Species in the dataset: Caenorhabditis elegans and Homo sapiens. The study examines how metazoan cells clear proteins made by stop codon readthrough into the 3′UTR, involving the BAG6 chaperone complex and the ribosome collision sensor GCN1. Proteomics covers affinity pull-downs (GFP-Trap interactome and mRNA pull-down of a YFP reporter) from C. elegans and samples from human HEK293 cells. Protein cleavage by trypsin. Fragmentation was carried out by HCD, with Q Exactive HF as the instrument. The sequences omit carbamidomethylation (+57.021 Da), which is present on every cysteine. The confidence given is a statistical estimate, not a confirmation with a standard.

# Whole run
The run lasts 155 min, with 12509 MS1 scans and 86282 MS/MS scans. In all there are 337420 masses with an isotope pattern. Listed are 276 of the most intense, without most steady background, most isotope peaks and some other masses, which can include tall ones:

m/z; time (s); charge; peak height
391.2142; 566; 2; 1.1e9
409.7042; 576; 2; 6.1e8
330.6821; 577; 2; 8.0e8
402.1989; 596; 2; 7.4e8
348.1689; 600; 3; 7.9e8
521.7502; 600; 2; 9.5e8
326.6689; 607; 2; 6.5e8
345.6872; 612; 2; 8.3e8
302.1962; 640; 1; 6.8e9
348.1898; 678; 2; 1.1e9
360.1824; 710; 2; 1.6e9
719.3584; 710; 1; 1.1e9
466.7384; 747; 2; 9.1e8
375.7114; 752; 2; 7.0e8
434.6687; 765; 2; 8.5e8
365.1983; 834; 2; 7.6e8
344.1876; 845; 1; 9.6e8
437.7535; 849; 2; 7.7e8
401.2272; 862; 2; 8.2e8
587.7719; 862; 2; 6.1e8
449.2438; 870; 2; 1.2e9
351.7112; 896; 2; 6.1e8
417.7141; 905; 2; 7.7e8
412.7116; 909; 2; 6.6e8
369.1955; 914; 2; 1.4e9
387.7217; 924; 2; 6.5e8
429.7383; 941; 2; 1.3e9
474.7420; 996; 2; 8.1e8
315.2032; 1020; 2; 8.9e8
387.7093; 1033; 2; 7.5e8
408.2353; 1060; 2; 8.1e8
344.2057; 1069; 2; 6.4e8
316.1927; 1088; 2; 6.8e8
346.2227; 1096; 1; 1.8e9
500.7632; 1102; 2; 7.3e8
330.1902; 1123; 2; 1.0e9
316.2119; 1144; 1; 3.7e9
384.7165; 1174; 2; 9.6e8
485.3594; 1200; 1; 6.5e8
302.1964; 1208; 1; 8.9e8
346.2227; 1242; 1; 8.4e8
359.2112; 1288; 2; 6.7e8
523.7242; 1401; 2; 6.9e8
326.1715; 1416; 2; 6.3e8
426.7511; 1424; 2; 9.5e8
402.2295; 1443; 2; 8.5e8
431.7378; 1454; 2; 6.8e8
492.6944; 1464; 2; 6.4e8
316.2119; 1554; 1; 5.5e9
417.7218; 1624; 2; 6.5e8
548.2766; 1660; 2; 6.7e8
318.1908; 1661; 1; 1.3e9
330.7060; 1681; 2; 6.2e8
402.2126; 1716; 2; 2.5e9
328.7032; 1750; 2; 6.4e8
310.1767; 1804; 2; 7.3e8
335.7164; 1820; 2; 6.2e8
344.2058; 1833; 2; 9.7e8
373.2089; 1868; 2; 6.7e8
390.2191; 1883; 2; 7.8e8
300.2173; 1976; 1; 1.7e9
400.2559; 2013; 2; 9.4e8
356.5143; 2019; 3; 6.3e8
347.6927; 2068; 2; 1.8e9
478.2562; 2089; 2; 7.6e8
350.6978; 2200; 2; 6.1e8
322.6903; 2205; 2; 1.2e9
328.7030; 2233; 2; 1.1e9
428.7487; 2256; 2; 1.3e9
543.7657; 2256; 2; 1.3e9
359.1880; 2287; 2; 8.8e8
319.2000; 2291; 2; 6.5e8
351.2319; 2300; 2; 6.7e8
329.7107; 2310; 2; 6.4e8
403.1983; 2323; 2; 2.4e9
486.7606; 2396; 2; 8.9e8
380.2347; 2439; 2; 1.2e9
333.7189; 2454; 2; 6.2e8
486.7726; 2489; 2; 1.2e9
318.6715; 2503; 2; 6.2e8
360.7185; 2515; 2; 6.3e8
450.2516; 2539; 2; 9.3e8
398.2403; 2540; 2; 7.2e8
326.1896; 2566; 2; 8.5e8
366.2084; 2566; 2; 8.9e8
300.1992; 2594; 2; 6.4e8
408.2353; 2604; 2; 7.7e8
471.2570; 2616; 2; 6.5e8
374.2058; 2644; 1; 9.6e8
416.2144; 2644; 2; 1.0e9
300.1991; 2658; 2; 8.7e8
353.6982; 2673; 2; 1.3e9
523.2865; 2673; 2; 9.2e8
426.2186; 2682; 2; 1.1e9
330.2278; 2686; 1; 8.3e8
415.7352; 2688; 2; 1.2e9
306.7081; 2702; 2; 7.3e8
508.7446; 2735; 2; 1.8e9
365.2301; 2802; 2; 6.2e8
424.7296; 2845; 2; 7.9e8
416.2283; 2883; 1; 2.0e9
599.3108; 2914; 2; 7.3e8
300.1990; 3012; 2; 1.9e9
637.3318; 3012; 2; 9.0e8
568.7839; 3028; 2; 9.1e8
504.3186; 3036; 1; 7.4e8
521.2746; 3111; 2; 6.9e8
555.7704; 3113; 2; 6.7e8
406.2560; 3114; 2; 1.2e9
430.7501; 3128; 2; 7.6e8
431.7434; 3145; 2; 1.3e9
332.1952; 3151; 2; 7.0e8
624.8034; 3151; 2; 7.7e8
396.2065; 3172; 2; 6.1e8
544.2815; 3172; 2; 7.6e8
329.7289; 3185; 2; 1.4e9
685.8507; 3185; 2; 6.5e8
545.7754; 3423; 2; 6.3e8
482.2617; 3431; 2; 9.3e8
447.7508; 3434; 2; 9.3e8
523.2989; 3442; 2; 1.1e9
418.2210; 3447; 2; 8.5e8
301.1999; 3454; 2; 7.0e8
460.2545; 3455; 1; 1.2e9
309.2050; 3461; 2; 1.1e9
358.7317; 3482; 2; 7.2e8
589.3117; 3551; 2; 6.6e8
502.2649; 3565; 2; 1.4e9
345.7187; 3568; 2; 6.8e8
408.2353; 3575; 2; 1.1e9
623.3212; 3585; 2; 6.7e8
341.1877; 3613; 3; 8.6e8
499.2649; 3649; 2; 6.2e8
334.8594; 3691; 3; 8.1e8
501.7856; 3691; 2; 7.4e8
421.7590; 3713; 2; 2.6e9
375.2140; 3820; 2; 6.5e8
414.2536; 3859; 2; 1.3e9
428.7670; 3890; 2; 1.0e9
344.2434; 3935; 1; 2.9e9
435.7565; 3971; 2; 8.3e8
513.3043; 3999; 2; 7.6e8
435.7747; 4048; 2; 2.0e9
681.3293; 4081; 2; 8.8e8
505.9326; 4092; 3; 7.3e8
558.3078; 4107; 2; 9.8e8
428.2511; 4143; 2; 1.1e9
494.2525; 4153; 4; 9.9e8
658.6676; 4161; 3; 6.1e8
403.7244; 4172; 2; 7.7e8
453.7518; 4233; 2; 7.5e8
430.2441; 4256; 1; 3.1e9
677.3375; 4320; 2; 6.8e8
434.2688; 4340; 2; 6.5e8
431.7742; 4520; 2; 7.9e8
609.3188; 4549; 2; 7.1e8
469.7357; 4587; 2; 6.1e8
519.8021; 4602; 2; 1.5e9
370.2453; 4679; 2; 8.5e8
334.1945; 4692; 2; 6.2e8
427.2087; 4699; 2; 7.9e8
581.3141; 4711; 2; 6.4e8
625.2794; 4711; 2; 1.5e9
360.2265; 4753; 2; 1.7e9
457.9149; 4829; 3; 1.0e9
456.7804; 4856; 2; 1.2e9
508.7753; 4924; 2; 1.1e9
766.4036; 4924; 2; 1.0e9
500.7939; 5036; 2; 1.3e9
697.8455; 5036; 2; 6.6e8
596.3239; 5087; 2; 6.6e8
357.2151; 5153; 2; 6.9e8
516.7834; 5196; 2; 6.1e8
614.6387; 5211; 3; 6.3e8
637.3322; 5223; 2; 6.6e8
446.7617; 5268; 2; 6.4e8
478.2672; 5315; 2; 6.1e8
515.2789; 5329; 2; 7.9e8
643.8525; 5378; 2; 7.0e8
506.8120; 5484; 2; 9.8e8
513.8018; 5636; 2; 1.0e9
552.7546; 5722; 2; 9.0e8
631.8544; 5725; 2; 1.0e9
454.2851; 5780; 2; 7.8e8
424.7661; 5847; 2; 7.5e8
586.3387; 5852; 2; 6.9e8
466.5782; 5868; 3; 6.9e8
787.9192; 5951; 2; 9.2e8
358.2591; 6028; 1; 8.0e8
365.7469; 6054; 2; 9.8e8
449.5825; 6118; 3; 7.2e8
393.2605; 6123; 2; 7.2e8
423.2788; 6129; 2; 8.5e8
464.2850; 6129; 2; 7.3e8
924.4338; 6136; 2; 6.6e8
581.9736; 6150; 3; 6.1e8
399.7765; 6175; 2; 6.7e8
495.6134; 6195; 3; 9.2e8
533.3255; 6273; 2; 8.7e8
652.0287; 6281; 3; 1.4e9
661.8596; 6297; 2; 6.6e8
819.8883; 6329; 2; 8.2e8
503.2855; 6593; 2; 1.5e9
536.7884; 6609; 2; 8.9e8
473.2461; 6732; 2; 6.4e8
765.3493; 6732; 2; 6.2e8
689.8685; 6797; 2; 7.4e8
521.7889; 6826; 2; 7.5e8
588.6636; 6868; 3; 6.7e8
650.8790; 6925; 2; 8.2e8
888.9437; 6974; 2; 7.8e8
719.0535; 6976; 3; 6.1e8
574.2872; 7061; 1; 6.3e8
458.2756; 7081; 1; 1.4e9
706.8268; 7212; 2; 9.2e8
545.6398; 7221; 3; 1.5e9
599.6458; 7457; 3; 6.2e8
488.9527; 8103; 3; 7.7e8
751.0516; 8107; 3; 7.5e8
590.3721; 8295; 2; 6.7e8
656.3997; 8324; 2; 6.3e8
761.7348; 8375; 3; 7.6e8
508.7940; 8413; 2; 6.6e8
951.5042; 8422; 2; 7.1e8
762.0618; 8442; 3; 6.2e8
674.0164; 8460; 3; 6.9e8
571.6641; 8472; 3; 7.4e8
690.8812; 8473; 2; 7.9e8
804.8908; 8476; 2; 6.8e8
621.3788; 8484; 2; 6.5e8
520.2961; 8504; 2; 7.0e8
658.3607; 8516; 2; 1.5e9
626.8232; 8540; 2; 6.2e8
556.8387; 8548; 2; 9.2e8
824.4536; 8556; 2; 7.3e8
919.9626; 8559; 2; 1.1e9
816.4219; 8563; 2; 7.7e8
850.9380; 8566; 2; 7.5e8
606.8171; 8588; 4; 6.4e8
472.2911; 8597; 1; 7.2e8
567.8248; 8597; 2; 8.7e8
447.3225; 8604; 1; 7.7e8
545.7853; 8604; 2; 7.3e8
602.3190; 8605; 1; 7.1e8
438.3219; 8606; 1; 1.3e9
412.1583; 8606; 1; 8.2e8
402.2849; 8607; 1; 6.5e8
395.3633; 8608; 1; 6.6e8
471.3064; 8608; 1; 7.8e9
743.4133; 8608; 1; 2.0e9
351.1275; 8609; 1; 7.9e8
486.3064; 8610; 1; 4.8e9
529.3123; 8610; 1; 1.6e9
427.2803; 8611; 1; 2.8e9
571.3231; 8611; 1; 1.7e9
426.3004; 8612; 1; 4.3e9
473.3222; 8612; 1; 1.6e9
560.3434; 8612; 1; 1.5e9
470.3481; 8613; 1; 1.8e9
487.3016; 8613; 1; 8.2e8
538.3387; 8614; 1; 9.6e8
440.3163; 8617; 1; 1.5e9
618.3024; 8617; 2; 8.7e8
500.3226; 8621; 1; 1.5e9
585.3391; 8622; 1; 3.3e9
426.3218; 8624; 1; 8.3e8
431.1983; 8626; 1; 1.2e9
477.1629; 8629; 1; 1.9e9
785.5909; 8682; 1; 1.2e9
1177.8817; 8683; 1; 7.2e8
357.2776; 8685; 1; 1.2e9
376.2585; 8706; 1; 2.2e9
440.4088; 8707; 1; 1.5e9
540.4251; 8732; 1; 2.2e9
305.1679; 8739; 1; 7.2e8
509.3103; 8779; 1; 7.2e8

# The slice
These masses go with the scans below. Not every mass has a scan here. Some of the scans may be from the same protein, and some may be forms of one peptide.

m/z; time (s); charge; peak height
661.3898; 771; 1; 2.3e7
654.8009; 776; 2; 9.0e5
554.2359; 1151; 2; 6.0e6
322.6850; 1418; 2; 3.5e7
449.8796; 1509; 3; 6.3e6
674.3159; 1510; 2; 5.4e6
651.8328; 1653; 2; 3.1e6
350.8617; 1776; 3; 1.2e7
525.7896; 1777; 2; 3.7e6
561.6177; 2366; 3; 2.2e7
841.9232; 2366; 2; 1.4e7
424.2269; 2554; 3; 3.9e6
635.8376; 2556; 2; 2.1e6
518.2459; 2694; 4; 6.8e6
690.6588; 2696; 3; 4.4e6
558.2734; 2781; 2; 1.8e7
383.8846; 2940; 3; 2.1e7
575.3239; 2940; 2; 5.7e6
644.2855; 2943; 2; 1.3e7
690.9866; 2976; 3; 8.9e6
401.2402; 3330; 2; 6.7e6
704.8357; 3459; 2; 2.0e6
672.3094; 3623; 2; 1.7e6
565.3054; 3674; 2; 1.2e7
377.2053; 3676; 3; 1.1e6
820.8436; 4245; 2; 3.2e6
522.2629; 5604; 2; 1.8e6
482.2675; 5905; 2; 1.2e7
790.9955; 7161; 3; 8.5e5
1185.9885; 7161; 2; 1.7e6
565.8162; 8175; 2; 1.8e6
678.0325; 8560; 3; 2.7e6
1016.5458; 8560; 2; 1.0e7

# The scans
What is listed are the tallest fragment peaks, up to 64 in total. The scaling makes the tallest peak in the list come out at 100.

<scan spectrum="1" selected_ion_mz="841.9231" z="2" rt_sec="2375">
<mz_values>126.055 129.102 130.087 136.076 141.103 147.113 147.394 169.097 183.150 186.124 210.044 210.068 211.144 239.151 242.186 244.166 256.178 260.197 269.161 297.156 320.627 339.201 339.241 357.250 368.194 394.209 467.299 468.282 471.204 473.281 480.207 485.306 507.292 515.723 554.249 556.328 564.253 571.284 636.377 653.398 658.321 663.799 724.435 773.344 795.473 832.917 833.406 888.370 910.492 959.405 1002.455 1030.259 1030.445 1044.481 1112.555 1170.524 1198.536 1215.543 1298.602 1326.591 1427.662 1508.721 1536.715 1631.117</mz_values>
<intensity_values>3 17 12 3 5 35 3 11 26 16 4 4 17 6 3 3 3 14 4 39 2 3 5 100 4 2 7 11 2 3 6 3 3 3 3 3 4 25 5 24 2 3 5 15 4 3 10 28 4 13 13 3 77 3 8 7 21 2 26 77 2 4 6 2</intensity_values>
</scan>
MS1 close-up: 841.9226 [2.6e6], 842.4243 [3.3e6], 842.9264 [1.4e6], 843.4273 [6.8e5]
Fragment assignments:
147.11 → y1
260.20 → y2
357.25 → y3
485.31 → y4
653.40 → y6
724.44 → y7
795.47 → y8
910.49 → y9
1112.56 → y11
1427.66 → y14
256.18 → b2
571.28 → b5
658.32 → b6
773.34 → b7
888.37 → b8
959.41 → b9
480.21 → b9^2
1030.45 → b10
515.72 → b10^2
564.25 → b11^2
1198.54 → b12
1326.59 → b13
663.80 → b13^2
1536.72 → b15
129.10 → y1-H2O
130.09 → y1-NH3
242.19 → y2-H2O
339.24 → y3-H2O
467.30 → y4-H2O
468.28 → y4-NH3
636.38 → y6-NH3
239.15 → b2-NH3
368.19 → b3-NH3
471.20 → b9-H2O^2
1002.46 → a10
1298.60 → a13
832.92 → parent-H2O^2
833.41 → parent-NH3^2
141.10 → internal AP-CO
169.10 → internal AP
183.15 → internal PL-CO
211.14 → internal PL
297.16 → internal PAQ
339.20 → internal QPL
394.21 → internal PAQP
507.29 → internal PAQPL
Best candidate: VREADSDDAAPAQPLK (0.99)
Protein: PAT complex subunit CCDC47 (ccdc-47, Q23382)

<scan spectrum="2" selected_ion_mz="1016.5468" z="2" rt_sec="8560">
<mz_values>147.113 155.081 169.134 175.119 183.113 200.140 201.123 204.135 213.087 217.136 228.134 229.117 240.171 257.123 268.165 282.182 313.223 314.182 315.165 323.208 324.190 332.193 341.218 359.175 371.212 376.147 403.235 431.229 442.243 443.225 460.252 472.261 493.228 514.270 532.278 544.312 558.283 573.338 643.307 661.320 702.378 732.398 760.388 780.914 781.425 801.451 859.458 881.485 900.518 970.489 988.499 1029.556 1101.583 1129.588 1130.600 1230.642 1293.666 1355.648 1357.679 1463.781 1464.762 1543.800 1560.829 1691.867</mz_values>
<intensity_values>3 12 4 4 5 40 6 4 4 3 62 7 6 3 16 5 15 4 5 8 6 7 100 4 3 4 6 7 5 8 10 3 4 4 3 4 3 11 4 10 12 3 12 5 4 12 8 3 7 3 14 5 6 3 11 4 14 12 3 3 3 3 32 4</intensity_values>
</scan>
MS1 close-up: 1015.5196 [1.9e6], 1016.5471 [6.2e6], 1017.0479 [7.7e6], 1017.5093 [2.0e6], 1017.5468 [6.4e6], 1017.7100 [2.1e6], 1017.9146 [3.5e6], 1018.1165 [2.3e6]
Fragment assignments:
147.11 → y1
204.14 → y2
332.19 → y3
460.25 → y4
573.34 → y5
702.38 → y6
801.45 → y7
900.52 → y8
1029.56 → y9
1130.60 → y10
1293.67 → y11
1463.78 → y13
732.40 → y13^2
1560.83 → y14
780.91 → y14^2
1691.87 → y15
228.13 → b2
341.22 → b3
472.26 → b4
314.18 → y3-H2O
315.17 → y3-NH3
442.24 → y4-H2O
443.23 → y4-NH3
1543.80 → y14-NH3
323.21 → b3-H2O
324.19 → b3-NH3
200.14 → a2
313.22 → a3
155.08 → internal PG
201.12 → internal EV-CO
229.12 → internal EV
257.12 → internal QQ
268.17 → internal PGI
431.23 → internal PGIY
493.23 → internal YTEV
532.28 → internal PGIYT
661.32 → internal PGIYTE
Best candidate: NLLMPGIYTEVVEIQQGK (0.99)
Protein: GOST seven transmembrane domain-containing protein (C52B9.4, Q22938)

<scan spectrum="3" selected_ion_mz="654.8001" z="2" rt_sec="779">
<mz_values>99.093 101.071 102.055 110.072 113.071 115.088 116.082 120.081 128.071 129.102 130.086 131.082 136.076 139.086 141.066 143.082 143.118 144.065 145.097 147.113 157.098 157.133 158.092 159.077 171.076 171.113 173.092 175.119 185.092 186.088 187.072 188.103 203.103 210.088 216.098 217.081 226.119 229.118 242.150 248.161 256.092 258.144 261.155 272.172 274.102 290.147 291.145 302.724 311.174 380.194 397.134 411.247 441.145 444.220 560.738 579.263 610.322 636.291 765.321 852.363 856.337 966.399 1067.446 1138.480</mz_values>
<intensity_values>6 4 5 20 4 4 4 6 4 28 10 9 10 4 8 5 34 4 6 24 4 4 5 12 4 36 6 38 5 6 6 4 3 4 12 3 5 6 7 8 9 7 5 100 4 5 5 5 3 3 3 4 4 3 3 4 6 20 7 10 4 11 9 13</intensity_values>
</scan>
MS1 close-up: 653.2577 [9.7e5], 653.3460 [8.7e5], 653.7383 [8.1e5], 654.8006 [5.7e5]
Fragment assignments:
147.11 → y1
248.16 → y2
579.26 → y5
636.29 → y6
765.32 → y7
852.36 → y8
966.40 → y9
1067.45 → y10
1138.48 → y11
171.11 → b2
242.15 → b3
129.10 → y1-H2O
130.09 → y1-NH3
560.74 → y11-H2O^2
143.12 → a2
256.09 → internal SEG-H2O
274.10 → internal SEG
102.06 → Imm-E
Best candidate: AVATNSEGSDETK (0.99)
Protein: Muscle M-line assembly protein unc-89 (unc-89, O01761)

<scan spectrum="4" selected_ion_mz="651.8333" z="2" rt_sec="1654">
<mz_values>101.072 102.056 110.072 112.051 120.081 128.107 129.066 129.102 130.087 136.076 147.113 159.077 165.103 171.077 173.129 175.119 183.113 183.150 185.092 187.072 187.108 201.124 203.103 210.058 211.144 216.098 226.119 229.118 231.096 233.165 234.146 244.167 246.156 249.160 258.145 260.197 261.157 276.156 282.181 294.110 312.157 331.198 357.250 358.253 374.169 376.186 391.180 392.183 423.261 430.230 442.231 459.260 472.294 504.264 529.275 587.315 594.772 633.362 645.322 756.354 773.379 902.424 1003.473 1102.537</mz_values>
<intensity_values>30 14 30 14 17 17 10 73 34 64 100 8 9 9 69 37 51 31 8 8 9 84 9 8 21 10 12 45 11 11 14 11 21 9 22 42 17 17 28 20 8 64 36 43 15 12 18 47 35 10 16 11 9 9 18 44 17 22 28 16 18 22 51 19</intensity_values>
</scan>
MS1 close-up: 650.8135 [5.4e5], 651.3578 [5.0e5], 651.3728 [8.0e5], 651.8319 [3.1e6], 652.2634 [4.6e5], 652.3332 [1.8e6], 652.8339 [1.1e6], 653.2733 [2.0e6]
Fragment assignments:
147.11 → y1
234.15 → y2
331.20 → y3
459.26 → y4
645.32 → y6
773.38 → y7
902.42 → y8
1003.47 → y9
1102.54 → y10
201.12 → b2
129.10 → y1-H2O
130.09 → y1-NH3
442.23 → y4-NH3
756.35 → y7-NH3
183.11 → b2-H2O
282.18 → b3-H2O
173.13 → a2
101.07 → Imm-Q
102.06 → Imm-E
Best candidate: VTVTEQGEQPSK (0.99)
Protein: Muscle M-line assembly protein unc-89 (unc-89, O01761)

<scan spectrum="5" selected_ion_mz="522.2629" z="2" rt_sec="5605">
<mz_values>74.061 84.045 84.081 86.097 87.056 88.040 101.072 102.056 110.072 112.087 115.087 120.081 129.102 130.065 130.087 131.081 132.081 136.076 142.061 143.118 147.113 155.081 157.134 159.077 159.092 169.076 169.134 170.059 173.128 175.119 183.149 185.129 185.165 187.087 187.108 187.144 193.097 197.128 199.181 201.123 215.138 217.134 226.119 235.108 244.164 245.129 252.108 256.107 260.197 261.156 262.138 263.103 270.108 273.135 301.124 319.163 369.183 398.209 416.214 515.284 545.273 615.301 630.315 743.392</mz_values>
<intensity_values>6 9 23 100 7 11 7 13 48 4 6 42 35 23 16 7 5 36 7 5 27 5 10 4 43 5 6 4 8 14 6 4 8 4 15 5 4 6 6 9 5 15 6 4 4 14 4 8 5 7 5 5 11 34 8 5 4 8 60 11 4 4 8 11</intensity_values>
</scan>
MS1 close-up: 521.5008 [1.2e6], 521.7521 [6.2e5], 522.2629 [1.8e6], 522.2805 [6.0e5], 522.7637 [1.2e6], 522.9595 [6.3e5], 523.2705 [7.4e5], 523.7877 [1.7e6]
Fragment assignments:
147.11 → y1
262.14 → y2
319.16 → y3
416.21 → y4
515.28 → y5
630.32 → y6
743.39 → y7
301.12 → b2
129.10 → y1-H2O
130.09 → y1-NH3
398.21 → y4-H2O
87.06 → a1
273.14 → a2
155.08 → internal PG
169.13 → internal VP-CO
197.13 → internal VP
270.11 → internal PGD
84.08 → Imm-K-NH3
86.10 → Imm-L/I
88.04 → Imm-D
159.09 → Imm-W
Best candidate: NWLDVPGDK (0.99)
Protein: vesicle-fusing ATPase (vps-4, Q9BL83)

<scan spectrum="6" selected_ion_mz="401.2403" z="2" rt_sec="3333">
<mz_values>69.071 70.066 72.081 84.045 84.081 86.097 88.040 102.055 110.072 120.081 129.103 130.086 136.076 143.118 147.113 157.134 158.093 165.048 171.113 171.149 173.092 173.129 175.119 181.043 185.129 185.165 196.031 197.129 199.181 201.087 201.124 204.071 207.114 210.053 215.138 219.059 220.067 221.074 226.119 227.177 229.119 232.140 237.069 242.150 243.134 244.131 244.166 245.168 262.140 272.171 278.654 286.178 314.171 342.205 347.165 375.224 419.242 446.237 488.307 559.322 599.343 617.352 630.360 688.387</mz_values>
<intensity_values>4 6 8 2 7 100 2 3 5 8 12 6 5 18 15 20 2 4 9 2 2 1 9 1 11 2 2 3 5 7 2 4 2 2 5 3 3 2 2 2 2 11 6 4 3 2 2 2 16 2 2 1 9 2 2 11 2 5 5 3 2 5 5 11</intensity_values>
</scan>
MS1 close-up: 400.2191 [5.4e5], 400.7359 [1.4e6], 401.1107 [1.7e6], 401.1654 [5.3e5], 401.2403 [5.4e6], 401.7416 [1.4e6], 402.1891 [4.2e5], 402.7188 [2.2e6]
Fragment assignments:
147.11 → y1
262.14 → y2
375.22 → y3
488.31 → y4
617.35 → y5
688.39 → y6
185.13 → b2
314.17 → b3
129.10 → y1-H2O
130.09 → y1-NH3
244.13 → y2-H2O
599.34 → y5-H2O
157.13 → a2
286.18 → a3
173.09 → internal AE-CO
199.18 → internal IL-CO
201.09 → internal AE
201.12 → internal LD-CO
215.14 → internal EI-CO
227.18 → internal IL
229.12 → internal LD
243.13 → internal EI
342.21 → internal ILD
84.05 → Imm-E-H2O
84.08 → Imm-K-NH3
86.10 → Imm-L/I
88.04 → Imm-D
102.06 → Imm-E
Best candidate: IAEILDK (0.90)

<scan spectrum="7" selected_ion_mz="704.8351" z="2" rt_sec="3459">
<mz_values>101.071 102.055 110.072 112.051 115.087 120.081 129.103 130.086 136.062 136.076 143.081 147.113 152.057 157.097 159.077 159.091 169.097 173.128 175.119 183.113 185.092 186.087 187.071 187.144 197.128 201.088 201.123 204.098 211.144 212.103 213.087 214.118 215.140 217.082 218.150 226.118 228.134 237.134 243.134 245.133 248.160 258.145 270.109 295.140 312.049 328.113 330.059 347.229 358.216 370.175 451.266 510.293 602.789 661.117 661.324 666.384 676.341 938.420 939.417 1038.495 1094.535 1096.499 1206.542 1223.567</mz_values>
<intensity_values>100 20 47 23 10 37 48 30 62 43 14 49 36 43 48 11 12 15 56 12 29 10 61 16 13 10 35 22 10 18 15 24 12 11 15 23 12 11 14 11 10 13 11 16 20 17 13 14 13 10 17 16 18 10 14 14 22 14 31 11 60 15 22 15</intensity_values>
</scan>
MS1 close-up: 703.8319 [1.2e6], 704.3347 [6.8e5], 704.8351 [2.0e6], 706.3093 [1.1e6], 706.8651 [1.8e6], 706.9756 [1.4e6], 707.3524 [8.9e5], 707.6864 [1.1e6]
Fragment assignments:
147.11 → y1
347.23 → y3
510.29 → y4
666.38 → y6
1094.54 → y10
187.07 → b2
129.10 → y1-H2O
130.09 → y1-NH3
159.08 → a2
258.15 → internal TGV
328.11 → internal PDD
101.07 → Imm-Q
136.08 → Imm-Y
Best candidate: DAQPDDTGVYTVK (0.99)
Protein: Muscle M-line assembly protein unc-89 (unc-89, O01761)

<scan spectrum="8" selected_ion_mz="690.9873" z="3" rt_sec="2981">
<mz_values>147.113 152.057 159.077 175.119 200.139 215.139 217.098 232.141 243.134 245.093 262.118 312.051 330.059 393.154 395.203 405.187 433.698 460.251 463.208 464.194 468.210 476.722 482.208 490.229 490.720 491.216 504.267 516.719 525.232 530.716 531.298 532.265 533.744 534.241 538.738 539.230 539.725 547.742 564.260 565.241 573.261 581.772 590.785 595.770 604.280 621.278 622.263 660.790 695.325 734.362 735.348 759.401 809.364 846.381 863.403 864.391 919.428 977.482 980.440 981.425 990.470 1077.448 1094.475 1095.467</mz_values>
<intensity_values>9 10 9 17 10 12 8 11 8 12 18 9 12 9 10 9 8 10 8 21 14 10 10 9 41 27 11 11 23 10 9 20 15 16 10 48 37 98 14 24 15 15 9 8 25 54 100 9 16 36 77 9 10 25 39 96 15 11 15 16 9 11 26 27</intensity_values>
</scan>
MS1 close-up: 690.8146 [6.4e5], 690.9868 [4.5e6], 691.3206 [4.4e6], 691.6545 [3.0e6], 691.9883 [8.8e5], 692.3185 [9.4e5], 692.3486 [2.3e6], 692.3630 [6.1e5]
Fragment assignments: none
Best candidate: not identified

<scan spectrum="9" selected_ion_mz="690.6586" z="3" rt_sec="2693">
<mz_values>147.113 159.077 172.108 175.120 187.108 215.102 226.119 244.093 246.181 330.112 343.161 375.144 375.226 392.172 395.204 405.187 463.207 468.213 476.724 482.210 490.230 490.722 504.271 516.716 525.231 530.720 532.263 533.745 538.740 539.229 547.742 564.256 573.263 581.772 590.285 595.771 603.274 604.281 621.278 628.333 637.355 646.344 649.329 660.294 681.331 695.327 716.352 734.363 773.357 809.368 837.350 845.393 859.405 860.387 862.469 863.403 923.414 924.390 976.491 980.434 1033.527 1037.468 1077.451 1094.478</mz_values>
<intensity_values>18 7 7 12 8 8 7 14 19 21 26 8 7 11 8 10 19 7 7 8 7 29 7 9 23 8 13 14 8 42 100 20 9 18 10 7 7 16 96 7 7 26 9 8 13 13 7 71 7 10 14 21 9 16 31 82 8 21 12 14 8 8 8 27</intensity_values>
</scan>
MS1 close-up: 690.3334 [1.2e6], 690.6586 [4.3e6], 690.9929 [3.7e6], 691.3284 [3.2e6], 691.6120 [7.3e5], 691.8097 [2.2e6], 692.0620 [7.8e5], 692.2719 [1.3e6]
Fragment assignments:
175.12 → y1
392.17 → y3
463.21 → y4
564.26 → y5
621.28 → y6
734.36 → y7
863.40 → y8
976.49 → y9
159.08 → b2
395.20 → b4
532.26 → b5
695.33 → b6
809.37 → b7
405.19 → b7^2
980.43 → b9
490.72 → b9^2
1094.48 → b10
547.74 → b10^2
604.28 → b11^2
375.14 → y3-NH3
716.35 → y7-H2O
845.39 → y8-H2O
482.21 → b9-NH3^2
1077.45 → b10-NH3
538.74 → b10-H2O^2
539.23 → b10-NH3^2
595.77 → b11-NH3^2
660.29 → b12-NH3^2
504.27 → a5
Best candidate: TGVHHYNGNNIELGTACGR (0.99)
Protein: Large ribosomal subunit protein eL30 (rpl-30, Q9XWS4)

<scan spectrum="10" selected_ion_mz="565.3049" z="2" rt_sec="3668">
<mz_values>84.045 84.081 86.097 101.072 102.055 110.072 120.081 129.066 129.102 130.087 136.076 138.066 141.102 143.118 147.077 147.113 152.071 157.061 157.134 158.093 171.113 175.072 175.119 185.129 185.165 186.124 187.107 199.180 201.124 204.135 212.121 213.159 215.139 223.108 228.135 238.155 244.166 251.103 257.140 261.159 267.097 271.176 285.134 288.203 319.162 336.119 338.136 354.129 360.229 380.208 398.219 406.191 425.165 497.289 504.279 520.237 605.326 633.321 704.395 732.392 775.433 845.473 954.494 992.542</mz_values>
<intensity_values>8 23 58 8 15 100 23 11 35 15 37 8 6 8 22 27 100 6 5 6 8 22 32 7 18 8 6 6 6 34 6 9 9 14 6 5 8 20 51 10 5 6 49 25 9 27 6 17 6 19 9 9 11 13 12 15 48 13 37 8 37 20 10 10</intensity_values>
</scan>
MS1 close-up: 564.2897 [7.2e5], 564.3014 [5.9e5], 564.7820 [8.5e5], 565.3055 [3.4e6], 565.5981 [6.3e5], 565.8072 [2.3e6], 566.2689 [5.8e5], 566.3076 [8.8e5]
Fragment assignments:
147.11 → y1
204.14 → y2
319.16 → y3
406.19 → y4
520.24 → y5
633.32 → y6
732.39 → y7
845.47 → y8
992.54 → y9
285.13 → b2
398.22 → b3
497.29 → b4
129.10 → y1-H2O
130.09 → y1-NH3
186.12 → y2-H2O
187.11 → y2-NH3
380.21 → b3-H2O
257.14 → a2
360.23 → internal FLV
84.08 → Imm-K-NH3
86.10 → Imm-L/I
110.07 → Imm-H
120.08 → Imm-F
Best candidate: HFLVINSDGK (0.99)
Protein: MOSC domain-containing protein (CELE_F56A11.5, U4PC34)

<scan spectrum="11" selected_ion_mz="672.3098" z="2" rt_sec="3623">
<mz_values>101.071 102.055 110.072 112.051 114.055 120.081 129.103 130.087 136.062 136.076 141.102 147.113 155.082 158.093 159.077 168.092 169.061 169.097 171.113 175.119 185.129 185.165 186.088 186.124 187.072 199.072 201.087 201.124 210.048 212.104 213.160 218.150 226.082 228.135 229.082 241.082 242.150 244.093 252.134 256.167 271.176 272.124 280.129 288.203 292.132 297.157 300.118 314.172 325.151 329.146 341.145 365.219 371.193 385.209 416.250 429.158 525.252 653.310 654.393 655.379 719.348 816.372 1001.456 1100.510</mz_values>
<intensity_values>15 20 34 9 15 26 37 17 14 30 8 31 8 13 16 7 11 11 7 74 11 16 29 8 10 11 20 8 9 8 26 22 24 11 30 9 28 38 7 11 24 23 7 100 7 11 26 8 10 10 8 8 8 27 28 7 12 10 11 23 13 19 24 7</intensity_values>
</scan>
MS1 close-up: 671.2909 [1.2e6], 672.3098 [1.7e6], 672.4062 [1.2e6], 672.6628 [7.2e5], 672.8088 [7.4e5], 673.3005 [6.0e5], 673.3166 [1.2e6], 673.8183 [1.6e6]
Fragment assignments:
147.11 → y1
218.15 → y2
365.22 → y3
525.25 → y4
653.31 → y5
816.37 → y6
1001.46 → y8
1100.51 → y9
244.09 → b2
129.10 → y1-H2O
130.09 → y1-NH3
201.12 → y2-NH3
226.08 → b2-H2O
325.15 → b3-H2O
102.06 → a1
101.07 → Imm-Q
120.08 → Imm-F
136.08 → Imm-Y
Best candidate: ENVGQYQCFAK (0.99)
Protein: Muscle M-line assembly protein unc-89 (unc-89, O01761)

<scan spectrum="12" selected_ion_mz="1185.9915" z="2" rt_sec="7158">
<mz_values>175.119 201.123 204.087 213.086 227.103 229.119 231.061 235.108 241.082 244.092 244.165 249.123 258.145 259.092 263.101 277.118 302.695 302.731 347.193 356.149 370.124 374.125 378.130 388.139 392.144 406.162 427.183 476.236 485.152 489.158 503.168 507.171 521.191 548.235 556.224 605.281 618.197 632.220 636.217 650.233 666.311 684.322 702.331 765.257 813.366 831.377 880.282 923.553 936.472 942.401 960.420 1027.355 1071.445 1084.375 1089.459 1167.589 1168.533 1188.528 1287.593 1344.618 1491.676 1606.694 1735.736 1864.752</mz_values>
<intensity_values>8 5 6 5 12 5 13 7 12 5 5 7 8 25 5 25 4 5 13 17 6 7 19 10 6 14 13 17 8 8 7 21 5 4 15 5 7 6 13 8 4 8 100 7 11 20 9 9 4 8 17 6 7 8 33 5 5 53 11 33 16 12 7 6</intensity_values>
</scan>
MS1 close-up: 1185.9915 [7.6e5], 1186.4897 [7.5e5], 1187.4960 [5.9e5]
Fragment assignments:
347.19 → y3
476.24 → y4
605.28 → y5
702.33 → y6
831.38 → y7
960.42 → y8
1089.46 → y9
1188.53 → y10
1287.59 → y11
1344.62 → y12
1491.68 → y13
231.06 → b2
378.13 → b3
507.17 → b4
636.22 → b5
765.26 → b6
880.28 → b7
1027.36 → b8
1084.38 → b9
258.15 → y2-H2O
684.32 → y6-H2O
813.37 → y7-H2O
942.40 → y8-H2O
1071.45 → y9-H2O
489.16 → b4-H2O
201.12 → internal VE-CO
227.10 → internal EP
229.12 → internal VE
235.11 → internal DF-CO
241.08 → internal EE-H2O
249.12 → internal FE-CO
259.09 → internal EE
263.10 → internal DF
277.12 → internal FE
392.14 → internal DFE
406.16 → internal FEE
427.18 → internal PEEA
521.19 → internal DFEE
556.22 → internal PEEAE
Best candidate: DDFEEEDFGVVEEEPEEAEK (0.99)
Protein: PAT complex subunit CCDC47 (ccdc-47, Q23382)

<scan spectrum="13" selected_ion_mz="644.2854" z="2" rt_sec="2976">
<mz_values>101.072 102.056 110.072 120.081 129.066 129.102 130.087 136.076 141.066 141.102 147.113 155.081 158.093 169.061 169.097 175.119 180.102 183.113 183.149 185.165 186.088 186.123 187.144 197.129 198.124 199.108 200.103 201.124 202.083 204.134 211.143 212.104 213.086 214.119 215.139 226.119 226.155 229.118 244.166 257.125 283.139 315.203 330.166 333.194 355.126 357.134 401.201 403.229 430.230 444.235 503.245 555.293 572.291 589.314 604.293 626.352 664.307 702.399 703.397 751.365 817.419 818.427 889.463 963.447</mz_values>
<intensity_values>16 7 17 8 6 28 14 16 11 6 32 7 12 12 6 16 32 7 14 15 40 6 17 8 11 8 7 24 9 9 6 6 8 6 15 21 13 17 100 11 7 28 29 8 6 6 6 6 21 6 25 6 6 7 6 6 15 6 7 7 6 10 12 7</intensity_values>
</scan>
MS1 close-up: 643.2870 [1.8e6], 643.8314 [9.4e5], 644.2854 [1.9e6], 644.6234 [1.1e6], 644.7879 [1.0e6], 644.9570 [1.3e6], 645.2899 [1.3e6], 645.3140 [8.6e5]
Fragment assignments:
147.11 → y1
503.25 → y5
604.29 → y6
751.37 → y7
129.10 → y1-H2O
130.09 → y1-NH3
963.45 → y9-CH4SO
197.13 → b2-CH4SO
102.06 → Imm-E
120.08 → Imm-F
Best candidate: IM[Oxidation]EM[Oxidation]FTPSGDK (0.90)
Protein: PAT complex subunit CCDC47 (ccdc-47, Q23382)

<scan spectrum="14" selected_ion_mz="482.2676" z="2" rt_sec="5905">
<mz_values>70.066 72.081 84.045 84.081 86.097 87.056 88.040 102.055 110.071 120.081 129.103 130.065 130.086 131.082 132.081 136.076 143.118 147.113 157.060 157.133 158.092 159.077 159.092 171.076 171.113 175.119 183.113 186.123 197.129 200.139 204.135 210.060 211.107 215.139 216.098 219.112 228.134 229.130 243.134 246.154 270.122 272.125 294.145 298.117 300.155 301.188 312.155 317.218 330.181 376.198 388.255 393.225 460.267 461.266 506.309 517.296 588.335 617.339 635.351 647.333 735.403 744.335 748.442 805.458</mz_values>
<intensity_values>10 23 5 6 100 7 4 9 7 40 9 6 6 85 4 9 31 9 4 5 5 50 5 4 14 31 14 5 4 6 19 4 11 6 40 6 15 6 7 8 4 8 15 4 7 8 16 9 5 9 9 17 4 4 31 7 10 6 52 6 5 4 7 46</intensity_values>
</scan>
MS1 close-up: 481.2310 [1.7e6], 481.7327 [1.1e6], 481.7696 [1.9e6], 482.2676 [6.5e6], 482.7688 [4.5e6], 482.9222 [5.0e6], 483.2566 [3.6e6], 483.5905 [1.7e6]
Fragment assignments:
175.12 → y1
246.15 → y2
393.23 → y3
506.31 → y4
635.35 → y5
748.44 → y6
805.46 → y7
159.08 → b2
216.10 → b3
158.09 → y1-NH3
229.13 → y2-NH3
376.20 → y3-NH3
617.34 → y5-H2O
131.08 → a2
143.12 → internal GL-CO
171.11 → internal GL
215.14 → internal LE-CO
219.11 → internal FA
243.13 → internal LE
300.16 → internal GLE
84.05 → Imm-E-H2O
86.10 → Imm-L/I
102.06 → Imm-E
120.08 → Imm-F
Best candidate: SAGLEIFAR (0.99)
Protein: Endonuclease G, mitochondrial (cps-6, Q95NM6)

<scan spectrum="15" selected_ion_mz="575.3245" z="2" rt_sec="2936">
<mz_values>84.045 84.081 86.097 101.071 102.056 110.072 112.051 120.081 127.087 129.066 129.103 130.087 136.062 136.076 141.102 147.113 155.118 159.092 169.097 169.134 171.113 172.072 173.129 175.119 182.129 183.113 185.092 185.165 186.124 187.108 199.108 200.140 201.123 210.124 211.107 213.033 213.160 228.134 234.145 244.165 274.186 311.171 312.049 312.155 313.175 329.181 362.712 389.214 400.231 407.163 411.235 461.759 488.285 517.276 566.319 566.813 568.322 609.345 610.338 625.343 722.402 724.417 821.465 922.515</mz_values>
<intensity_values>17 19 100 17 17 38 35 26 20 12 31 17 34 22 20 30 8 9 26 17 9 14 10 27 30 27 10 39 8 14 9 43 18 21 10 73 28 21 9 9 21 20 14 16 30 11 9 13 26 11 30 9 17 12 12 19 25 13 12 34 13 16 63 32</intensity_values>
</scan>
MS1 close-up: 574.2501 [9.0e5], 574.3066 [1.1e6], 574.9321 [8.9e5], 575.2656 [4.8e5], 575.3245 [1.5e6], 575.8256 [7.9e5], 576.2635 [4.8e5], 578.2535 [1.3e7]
Fragment assignments:
274.19 → y2
389.21 → y3
488.29 → y4
625.34 → y5
313.18 → y5^2
724.42 → y6
362.71 → y6^2
821.47 → y7
411.24 → y7^2
922.52 → y8
461.76 → y8^2
228.13 → b2
329.18 → b3
210.12 → b2-H2O
211.11 → b2-NH3
311.17 → b3-H2O
312.16 → b3-NH3
101.07 → a1
200.14 → a2
566.32 → parent-H2O^2
566.81 → parent-NH3^2
84.05 → Imm-Q-NH3
110.07 → Imm-H
Best candidate: QVTPVHVDRV (0.99)
Protein: GOST seven transmembrane domain-containing protein (C52B9.4, Q22938)

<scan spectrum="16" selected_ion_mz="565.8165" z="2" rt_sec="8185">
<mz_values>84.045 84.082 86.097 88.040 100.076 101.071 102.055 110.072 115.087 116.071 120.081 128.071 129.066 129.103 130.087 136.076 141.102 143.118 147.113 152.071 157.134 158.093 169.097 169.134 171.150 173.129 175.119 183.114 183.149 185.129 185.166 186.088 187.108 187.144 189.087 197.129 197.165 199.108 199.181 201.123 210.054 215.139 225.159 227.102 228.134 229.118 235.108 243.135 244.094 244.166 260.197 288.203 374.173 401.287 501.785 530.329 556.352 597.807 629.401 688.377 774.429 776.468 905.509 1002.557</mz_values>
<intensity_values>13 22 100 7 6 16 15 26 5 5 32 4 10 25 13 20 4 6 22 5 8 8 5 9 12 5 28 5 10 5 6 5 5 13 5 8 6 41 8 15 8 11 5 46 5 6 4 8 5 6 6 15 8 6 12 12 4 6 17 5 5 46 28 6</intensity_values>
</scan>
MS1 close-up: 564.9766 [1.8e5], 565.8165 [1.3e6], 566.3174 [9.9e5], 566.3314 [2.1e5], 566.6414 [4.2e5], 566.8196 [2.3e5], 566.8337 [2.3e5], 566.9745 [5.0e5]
Fragment assignments:
175.12 → y1
288.20 → y2
401.29 → y3
530.33 → y4
629.40 → y5
776.47 → y6
905.51 → y7
1002.56 → y8
501.79 → y8^2
129.07 → b2
158.09 → y1-NH3
101.07 → a2
374.17 → internal PEF
84.05 → Imm-E-H2O
86.10 → Imm-L/I
102.06 → Imm-E
120.08 → Imm-F
Best candidate: GAPEFVELLR (0.99)
Protein: Muscle M-line assembly protein unc-89 (unc-89, O01761)

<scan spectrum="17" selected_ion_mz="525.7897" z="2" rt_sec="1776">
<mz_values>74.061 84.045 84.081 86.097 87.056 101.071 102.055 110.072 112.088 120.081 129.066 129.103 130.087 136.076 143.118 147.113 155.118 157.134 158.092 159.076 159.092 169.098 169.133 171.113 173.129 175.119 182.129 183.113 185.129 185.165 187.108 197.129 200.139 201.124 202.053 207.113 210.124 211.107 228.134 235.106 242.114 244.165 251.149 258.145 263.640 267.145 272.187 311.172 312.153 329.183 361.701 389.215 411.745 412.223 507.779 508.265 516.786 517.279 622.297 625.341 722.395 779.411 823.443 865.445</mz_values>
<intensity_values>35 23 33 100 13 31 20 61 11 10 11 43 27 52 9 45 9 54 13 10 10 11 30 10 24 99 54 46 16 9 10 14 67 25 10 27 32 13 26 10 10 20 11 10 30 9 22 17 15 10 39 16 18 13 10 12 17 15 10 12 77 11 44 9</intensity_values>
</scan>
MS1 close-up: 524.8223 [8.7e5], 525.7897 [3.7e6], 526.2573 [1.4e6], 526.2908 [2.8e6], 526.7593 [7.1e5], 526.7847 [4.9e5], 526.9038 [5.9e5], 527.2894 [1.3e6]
Compared with scan 15, this peptide measures about 99.07 Da lighter. The peaks in common include that scan's b2 and b3. Shifted by that mass, divided by the ion's charge: scan 15's y2 to 175.12 (y1 here), y4 to 389.22 (y3 here), y5^2 to 263.64 (y4^2 here), y6 to 625.34 (y5 here), y7 to 722.40 (y6 here).
Fragment assignments:
175.12 → y1
389.22 → y3
263.64 → y4^2
625.34 → y5
722.40 → y6
361.70 → y6^2
823.44 → y7
412.22 → y7^2
228.13 → b2
329.18 → b3
158.09 → y1-NH3
508.27 → y4-H2O
210.12 → b2-H2O
211.11 → b2-NH3
311.17 → b3-H2O
312.15 → b3-NH3
101.07 → a1
200.14 → a2
516.79 → parent-H2O^2
517.28 → parent-NH3^2
169.13 → internal PV-CO
173.13 → internal VT-CO
183.11 → internal VT-H2O
197.13 → internal PV
201.12 → internal VT
74.06 → Imm-T
84.05 → Imm-Q-NH3
110.07 → Imm-H
112.09 → Imm-R-NH3
Best candidate: QVTPVHVDR (0.99)
Protein: GOST seven transmembrane domain-containing protein (C52B9.4, Q22938)

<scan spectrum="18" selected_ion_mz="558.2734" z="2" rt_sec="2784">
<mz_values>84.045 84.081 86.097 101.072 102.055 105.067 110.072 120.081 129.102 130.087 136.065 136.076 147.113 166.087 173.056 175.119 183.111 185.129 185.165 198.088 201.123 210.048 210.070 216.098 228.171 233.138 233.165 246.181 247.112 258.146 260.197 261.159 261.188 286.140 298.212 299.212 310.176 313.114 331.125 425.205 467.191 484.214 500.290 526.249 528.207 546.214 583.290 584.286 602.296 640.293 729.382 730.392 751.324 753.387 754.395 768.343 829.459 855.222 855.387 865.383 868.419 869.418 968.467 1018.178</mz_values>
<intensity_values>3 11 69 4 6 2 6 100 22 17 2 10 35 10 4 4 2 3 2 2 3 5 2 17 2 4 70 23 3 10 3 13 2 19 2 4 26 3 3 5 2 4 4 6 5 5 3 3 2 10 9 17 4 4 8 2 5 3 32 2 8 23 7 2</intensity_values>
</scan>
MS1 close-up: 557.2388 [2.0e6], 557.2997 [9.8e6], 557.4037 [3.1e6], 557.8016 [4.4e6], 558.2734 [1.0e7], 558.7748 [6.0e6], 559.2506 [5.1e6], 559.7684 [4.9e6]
Fragment assignments:
147.11 → y1
310.18 → y2
425.21 → y3
526.25 → y4
640.29 → y5
855.39 → y7
968.47 → y8
261.16 → b2
129.10 → y1-H2O
130.09 → y1-NH3
751.32 → y6-NH3
233.17 → a2
183.11 → internal LS-H2O
198.09 → internal SQ-H2O
201.12 → internal LS
216.10 → internal SQ
313.11 → internal NTD-H2O
331.13 → internal NTD
84.05 → Imm-Q-NH3
84.08 → Imm-K-NH3
86.10 → Imm-L/I
101.07 → Imm-Q
120.08 → Imm-F
136.08 → Imm-Y
Best candidate: FLSQNTDYK (0.99)
Protein: Endonuclease G, mitochondrial (cps-6, Q95NM6)

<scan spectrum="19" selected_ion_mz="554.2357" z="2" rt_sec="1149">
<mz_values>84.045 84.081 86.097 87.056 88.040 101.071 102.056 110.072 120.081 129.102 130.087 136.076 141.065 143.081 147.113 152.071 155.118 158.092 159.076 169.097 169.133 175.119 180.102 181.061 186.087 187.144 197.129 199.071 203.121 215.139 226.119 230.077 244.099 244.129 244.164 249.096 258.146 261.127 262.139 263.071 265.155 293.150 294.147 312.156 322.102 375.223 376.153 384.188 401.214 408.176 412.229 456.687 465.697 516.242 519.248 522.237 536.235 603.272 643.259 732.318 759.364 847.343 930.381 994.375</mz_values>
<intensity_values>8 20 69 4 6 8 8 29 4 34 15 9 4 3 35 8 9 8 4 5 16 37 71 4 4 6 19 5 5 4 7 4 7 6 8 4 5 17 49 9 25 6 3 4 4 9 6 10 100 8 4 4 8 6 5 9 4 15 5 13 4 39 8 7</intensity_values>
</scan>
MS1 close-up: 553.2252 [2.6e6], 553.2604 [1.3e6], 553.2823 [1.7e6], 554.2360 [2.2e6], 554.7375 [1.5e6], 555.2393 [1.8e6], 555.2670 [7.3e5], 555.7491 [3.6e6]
Fragment assignments:
175.12 → y1
401.21 → y3
516.24 → y4
603.27 → y5
732.32 → y6
847.34 → y7
994.38 → y8
261.13 → b2
376.15 → b3
158.09 → y1-NH3
384.19 → y3-NH3
930.38 → y8-CH4SO
197.13 → b2-CH4SO
312.16 → b3-CH4SO
643.26 → b6-CH4SO
522.24 → parent-CH4SO^2
84.05 → Imm-E-H2O
86.10 → Imm-L/I
88.04 → Imm-D
102.06 → Imm-E
Best candidate: LM[Oxidation]DESDPER (0.99)
Protein: PAT complex subunit CCDC47 (ccdc-47, Q23382)

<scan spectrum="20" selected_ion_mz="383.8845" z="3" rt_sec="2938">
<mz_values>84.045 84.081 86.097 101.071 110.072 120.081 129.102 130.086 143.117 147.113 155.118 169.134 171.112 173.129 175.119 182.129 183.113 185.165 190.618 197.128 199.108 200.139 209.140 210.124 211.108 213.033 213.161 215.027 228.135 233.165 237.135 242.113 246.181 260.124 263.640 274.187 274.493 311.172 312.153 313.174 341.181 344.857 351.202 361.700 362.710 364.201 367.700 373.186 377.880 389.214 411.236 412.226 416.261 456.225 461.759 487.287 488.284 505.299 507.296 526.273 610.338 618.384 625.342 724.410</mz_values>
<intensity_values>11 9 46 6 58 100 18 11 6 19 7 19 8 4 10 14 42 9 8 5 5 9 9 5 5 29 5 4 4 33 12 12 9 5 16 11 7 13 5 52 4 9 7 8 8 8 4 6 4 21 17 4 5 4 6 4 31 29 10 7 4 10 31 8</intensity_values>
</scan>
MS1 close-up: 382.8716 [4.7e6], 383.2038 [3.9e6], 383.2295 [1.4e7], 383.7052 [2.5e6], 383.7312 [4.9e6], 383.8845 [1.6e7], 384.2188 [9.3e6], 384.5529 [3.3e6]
Same neutral mass as scan 15, in a different charge state and at about the same time. The peaks in common include that scan's y3, y4, y5, y5^2, y6, y6^2, y7^2 and y8^2.
Fragment assignments:
274.19 → y2
389.21 → y3
488.28 → y4
625.34 → y5
313.17 → y5^2
724.41 → y6
362.71 → y6^2
411.24 → y7^2
274.49 → y7^3
461.76 → y8^2
228.14 → b2
210.12 → b2-H2O
211.11 → b2-NH3
311.17 → b3-H2O
312.15 → b3-NH3
507.30 → b5-H2O
101.07 → a1
200.14 → a2
377.88 → parent-H2O^3
84.05 → Imm-Q-NH3
110.07 → Imm-H
Best candidate: QVTPVHVDRV (0.99)
Protein: GOST seven transmembrane domain-containing protein (C52B9.4, Q22938)

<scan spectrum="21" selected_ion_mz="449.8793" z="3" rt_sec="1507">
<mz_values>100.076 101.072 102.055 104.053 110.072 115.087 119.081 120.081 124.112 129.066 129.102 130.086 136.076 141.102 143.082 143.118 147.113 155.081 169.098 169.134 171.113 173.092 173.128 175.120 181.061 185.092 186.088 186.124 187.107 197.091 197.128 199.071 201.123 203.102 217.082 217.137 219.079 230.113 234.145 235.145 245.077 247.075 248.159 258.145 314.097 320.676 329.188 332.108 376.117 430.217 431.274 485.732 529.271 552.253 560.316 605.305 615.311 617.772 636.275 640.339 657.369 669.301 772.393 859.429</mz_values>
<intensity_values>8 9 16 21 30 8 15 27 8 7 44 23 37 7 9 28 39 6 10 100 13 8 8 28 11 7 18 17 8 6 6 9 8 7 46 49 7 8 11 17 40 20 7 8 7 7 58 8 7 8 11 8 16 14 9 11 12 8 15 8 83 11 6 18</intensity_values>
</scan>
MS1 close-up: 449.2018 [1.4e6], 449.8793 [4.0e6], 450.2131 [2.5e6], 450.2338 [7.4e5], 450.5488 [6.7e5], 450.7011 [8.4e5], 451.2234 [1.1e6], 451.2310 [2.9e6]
Fragment assignments:
147.11 → y1
431.27 → y3
560.32 → y4
657.37 → y5
329.19 → y5^2
772.39 → y6
859.43 → y7
430.22 → y7^2
552.25 → y9^2
617.77 → y10^2
129.10 → y1-H2O
130.09 → y1-NH3
258.15 → y2-NH3
640.34 → y5-NH3
320.68 → y5-NH3^2
485.73 → y8-H2O^2
217.14 → a2
314.10 → internal DES-H2O
332.11 → internal DES
376.12 → internal MDE
101.07 → Imm-Q
102.06 → Imm-E
104.05 → Imm-M
Best candidate: LMDESDPERQK (0.99)
Protein: PAT complex subunit CCDC47 (ccdc-47, Q23382)

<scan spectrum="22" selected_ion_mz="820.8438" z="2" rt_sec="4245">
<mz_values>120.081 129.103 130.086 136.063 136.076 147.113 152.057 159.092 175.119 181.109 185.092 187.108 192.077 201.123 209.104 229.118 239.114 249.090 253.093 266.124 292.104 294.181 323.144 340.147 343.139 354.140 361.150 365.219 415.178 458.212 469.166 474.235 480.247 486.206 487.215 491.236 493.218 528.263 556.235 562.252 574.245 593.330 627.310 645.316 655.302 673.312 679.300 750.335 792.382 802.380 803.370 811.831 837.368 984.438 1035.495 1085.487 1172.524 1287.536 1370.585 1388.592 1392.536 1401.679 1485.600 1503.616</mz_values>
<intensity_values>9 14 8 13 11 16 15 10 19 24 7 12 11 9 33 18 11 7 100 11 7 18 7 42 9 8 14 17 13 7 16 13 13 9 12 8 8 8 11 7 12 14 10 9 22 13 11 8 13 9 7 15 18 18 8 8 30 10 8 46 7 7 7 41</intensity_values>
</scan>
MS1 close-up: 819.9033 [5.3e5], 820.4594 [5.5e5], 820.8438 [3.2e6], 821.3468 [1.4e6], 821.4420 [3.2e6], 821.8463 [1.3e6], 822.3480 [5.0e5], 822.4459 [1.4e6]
Fragment assignments:
175.12 → y1
493.22 → y4
679.30 → y5
750.34 → y6
837.37 → y7
984.44 → y8
1085.49 → y9
1172.52 → y10
1287.54 → y11
1388.59 → y12
1503.62 → y13
253.09 → b2
354.14 → b3
469.17 → b4
1370.59 → y12-H2O
1485.60 → y13-H2O
811.83 → parent-H2O^2
120.08 → Imm-F
159.09 → Imm-W
Best candidate: HDTDSTFSAWCTGR (0.99)
Protein: PAT complex subunit CCDC47 (ccdc-47, Q23382)

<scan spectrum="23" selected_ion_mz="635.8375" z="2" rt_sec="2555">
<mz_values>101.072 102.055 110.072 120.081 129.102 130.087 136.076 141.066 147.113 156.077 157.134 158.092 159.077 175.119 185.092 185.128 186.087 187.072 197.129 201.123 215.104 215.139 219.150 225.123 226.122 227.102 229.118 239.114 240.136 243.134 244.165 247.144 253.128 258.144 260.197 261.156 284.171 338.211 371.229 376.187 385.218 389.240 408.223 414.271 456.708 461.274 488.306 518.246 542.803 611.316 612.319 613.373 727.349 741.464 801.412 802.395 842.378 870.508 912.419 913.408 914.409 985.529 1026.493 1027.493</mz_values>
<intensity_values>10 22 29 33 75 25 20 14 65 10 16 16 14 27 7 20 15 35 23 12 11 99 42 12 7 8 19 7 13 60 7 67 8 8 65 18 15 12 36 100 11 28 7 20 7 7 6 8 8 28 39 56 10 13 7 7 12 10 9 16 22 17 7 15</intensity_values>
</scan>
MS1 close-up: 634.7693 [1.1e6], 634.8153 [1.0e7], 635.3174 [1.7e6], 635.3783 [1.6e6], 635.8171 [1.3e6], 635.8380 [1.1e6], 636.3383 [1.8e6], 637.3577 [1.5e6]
Fragment assignments:
175.12 → y1
613.37 → y5
741.46 → y6
371.23 → y6^2
870.51 → y7
985.53 → y8
542.80 → y9^2
187.07 → b2
158.09 → y1-NH3
159.08 → a2
258.14 → a3
102.06 → Imm-E
Best candidate: GEVDEKPEIVR (0.99)
Protein: Muscle M-line assembly protein unc-89 (unc-89, O01761)

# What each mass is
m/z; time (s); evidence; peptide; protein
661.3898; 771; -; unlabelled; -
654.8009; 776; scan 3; AVATNSEGSDETK; unc-89
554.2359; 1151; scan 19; LM[Oxidation]DESDPER; ccdc-47
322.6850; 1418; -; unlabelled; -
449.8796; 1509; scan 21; LMDESDPERQK; ccdc-47
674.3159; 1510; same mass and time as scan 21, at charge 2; LMDESDPERQK; ccdc-47
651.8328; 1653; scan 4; VTVTEQGEQPSK; unc-89
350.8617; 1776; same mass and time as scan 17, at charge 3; QVTPVHVDR; C52B9.4
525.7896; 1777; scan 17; QVTPVHVDR; C52B9.4
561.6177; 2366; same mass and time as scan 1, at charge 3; VREADSDDAAPAQPLK; ccdc-47
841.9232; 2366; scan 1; VREADSDDAAPAQPLK; ccdc-47
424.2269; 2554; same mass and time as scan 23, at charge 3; GEVDEKPEIVR; unc-89
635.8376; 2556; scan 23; GEVDEKPEIVR; unc-89
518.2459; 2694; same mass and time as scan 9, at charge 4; TGVHHYNGNNIELGTACGR; rpl-30
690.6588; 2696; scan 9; TGVHHYNGNNIELGTACGR; rpl-30
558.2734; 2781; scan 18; FLSQNTDYK; cps-6
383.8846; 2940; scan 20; QVTPVHVDRV; C52B9.4
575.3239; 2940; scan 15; QVTPVHVDRV; C52B9.4
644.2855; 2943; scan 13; IM[Oxidation]EM[Oxidation]FTPSGDK; ccdc-47
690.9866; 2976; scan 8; unlabelled; -
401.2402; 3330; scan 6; IAEILDK; -
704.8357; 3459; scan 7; DAQPDDTGVYTVK; unc-89
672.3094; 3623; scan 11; ENVGQYQCFAK; unc-89
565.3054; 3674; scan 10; HFLVINSDGK; MOSC domain-containing protein (U4PC34)
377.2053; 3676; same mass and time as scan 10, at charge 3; HFLVINSDGK; MOSC domain-containing protein (U4PC34)
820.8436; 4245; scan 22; HDTDSTFSAWCTGR; ccdc-47
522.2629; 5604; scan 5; NWLDVPGDK; vps-4
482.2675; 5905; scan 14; SAGLEIFAR; cps-6
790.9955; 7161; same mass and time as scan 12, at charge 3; DDFEEEDFGVVEEEPEEAEK; ccdc-47
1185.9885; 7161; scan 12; DDFEEEDFGVVEEEPEEAEK; ccdc-47
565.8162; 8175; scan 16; GAPEFVELLR; unc-89
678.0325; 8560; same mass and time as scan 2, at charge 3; NLLMPGIYTEVVEIQQGK; C52B9.4
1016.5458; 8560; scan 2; NLLMPGIYTEVVEIQQGK; C52B9.4

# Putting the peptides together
- Scans 1, 12, 13, 19, 21 and 22: 6 peptides of PAT complex subunit CCDC47 (ccdc-47, Q23382). These scans cover residues 54-89, 167-180, 202-212 and 408-418 of its 442 residues.
- Scans 2, 15, 17 and 20: 3 peptides of GOST seven transmembrane domain-containing protein (C52B9.4, Q22938). These scans cover residues 17-34 and 144-153 of its 558 residues.
- Scans 3, 4, 7, 11, 16 and 23: 6 peptides of Muscle M-line assembly protein unc-89 (unc-89, O01761). These scans cover residues 709-721, 1116-1128, 3815-3824, 4867-4877, 5159-5170 and 6479-6489 of its 8081 residues.
- Scans 14 and 18: 2 peptides of Endonuclease G, mitochondrial (cps-6, Q95NM6). These scans cover residues 132-140 and 281-289 of its 308 residues.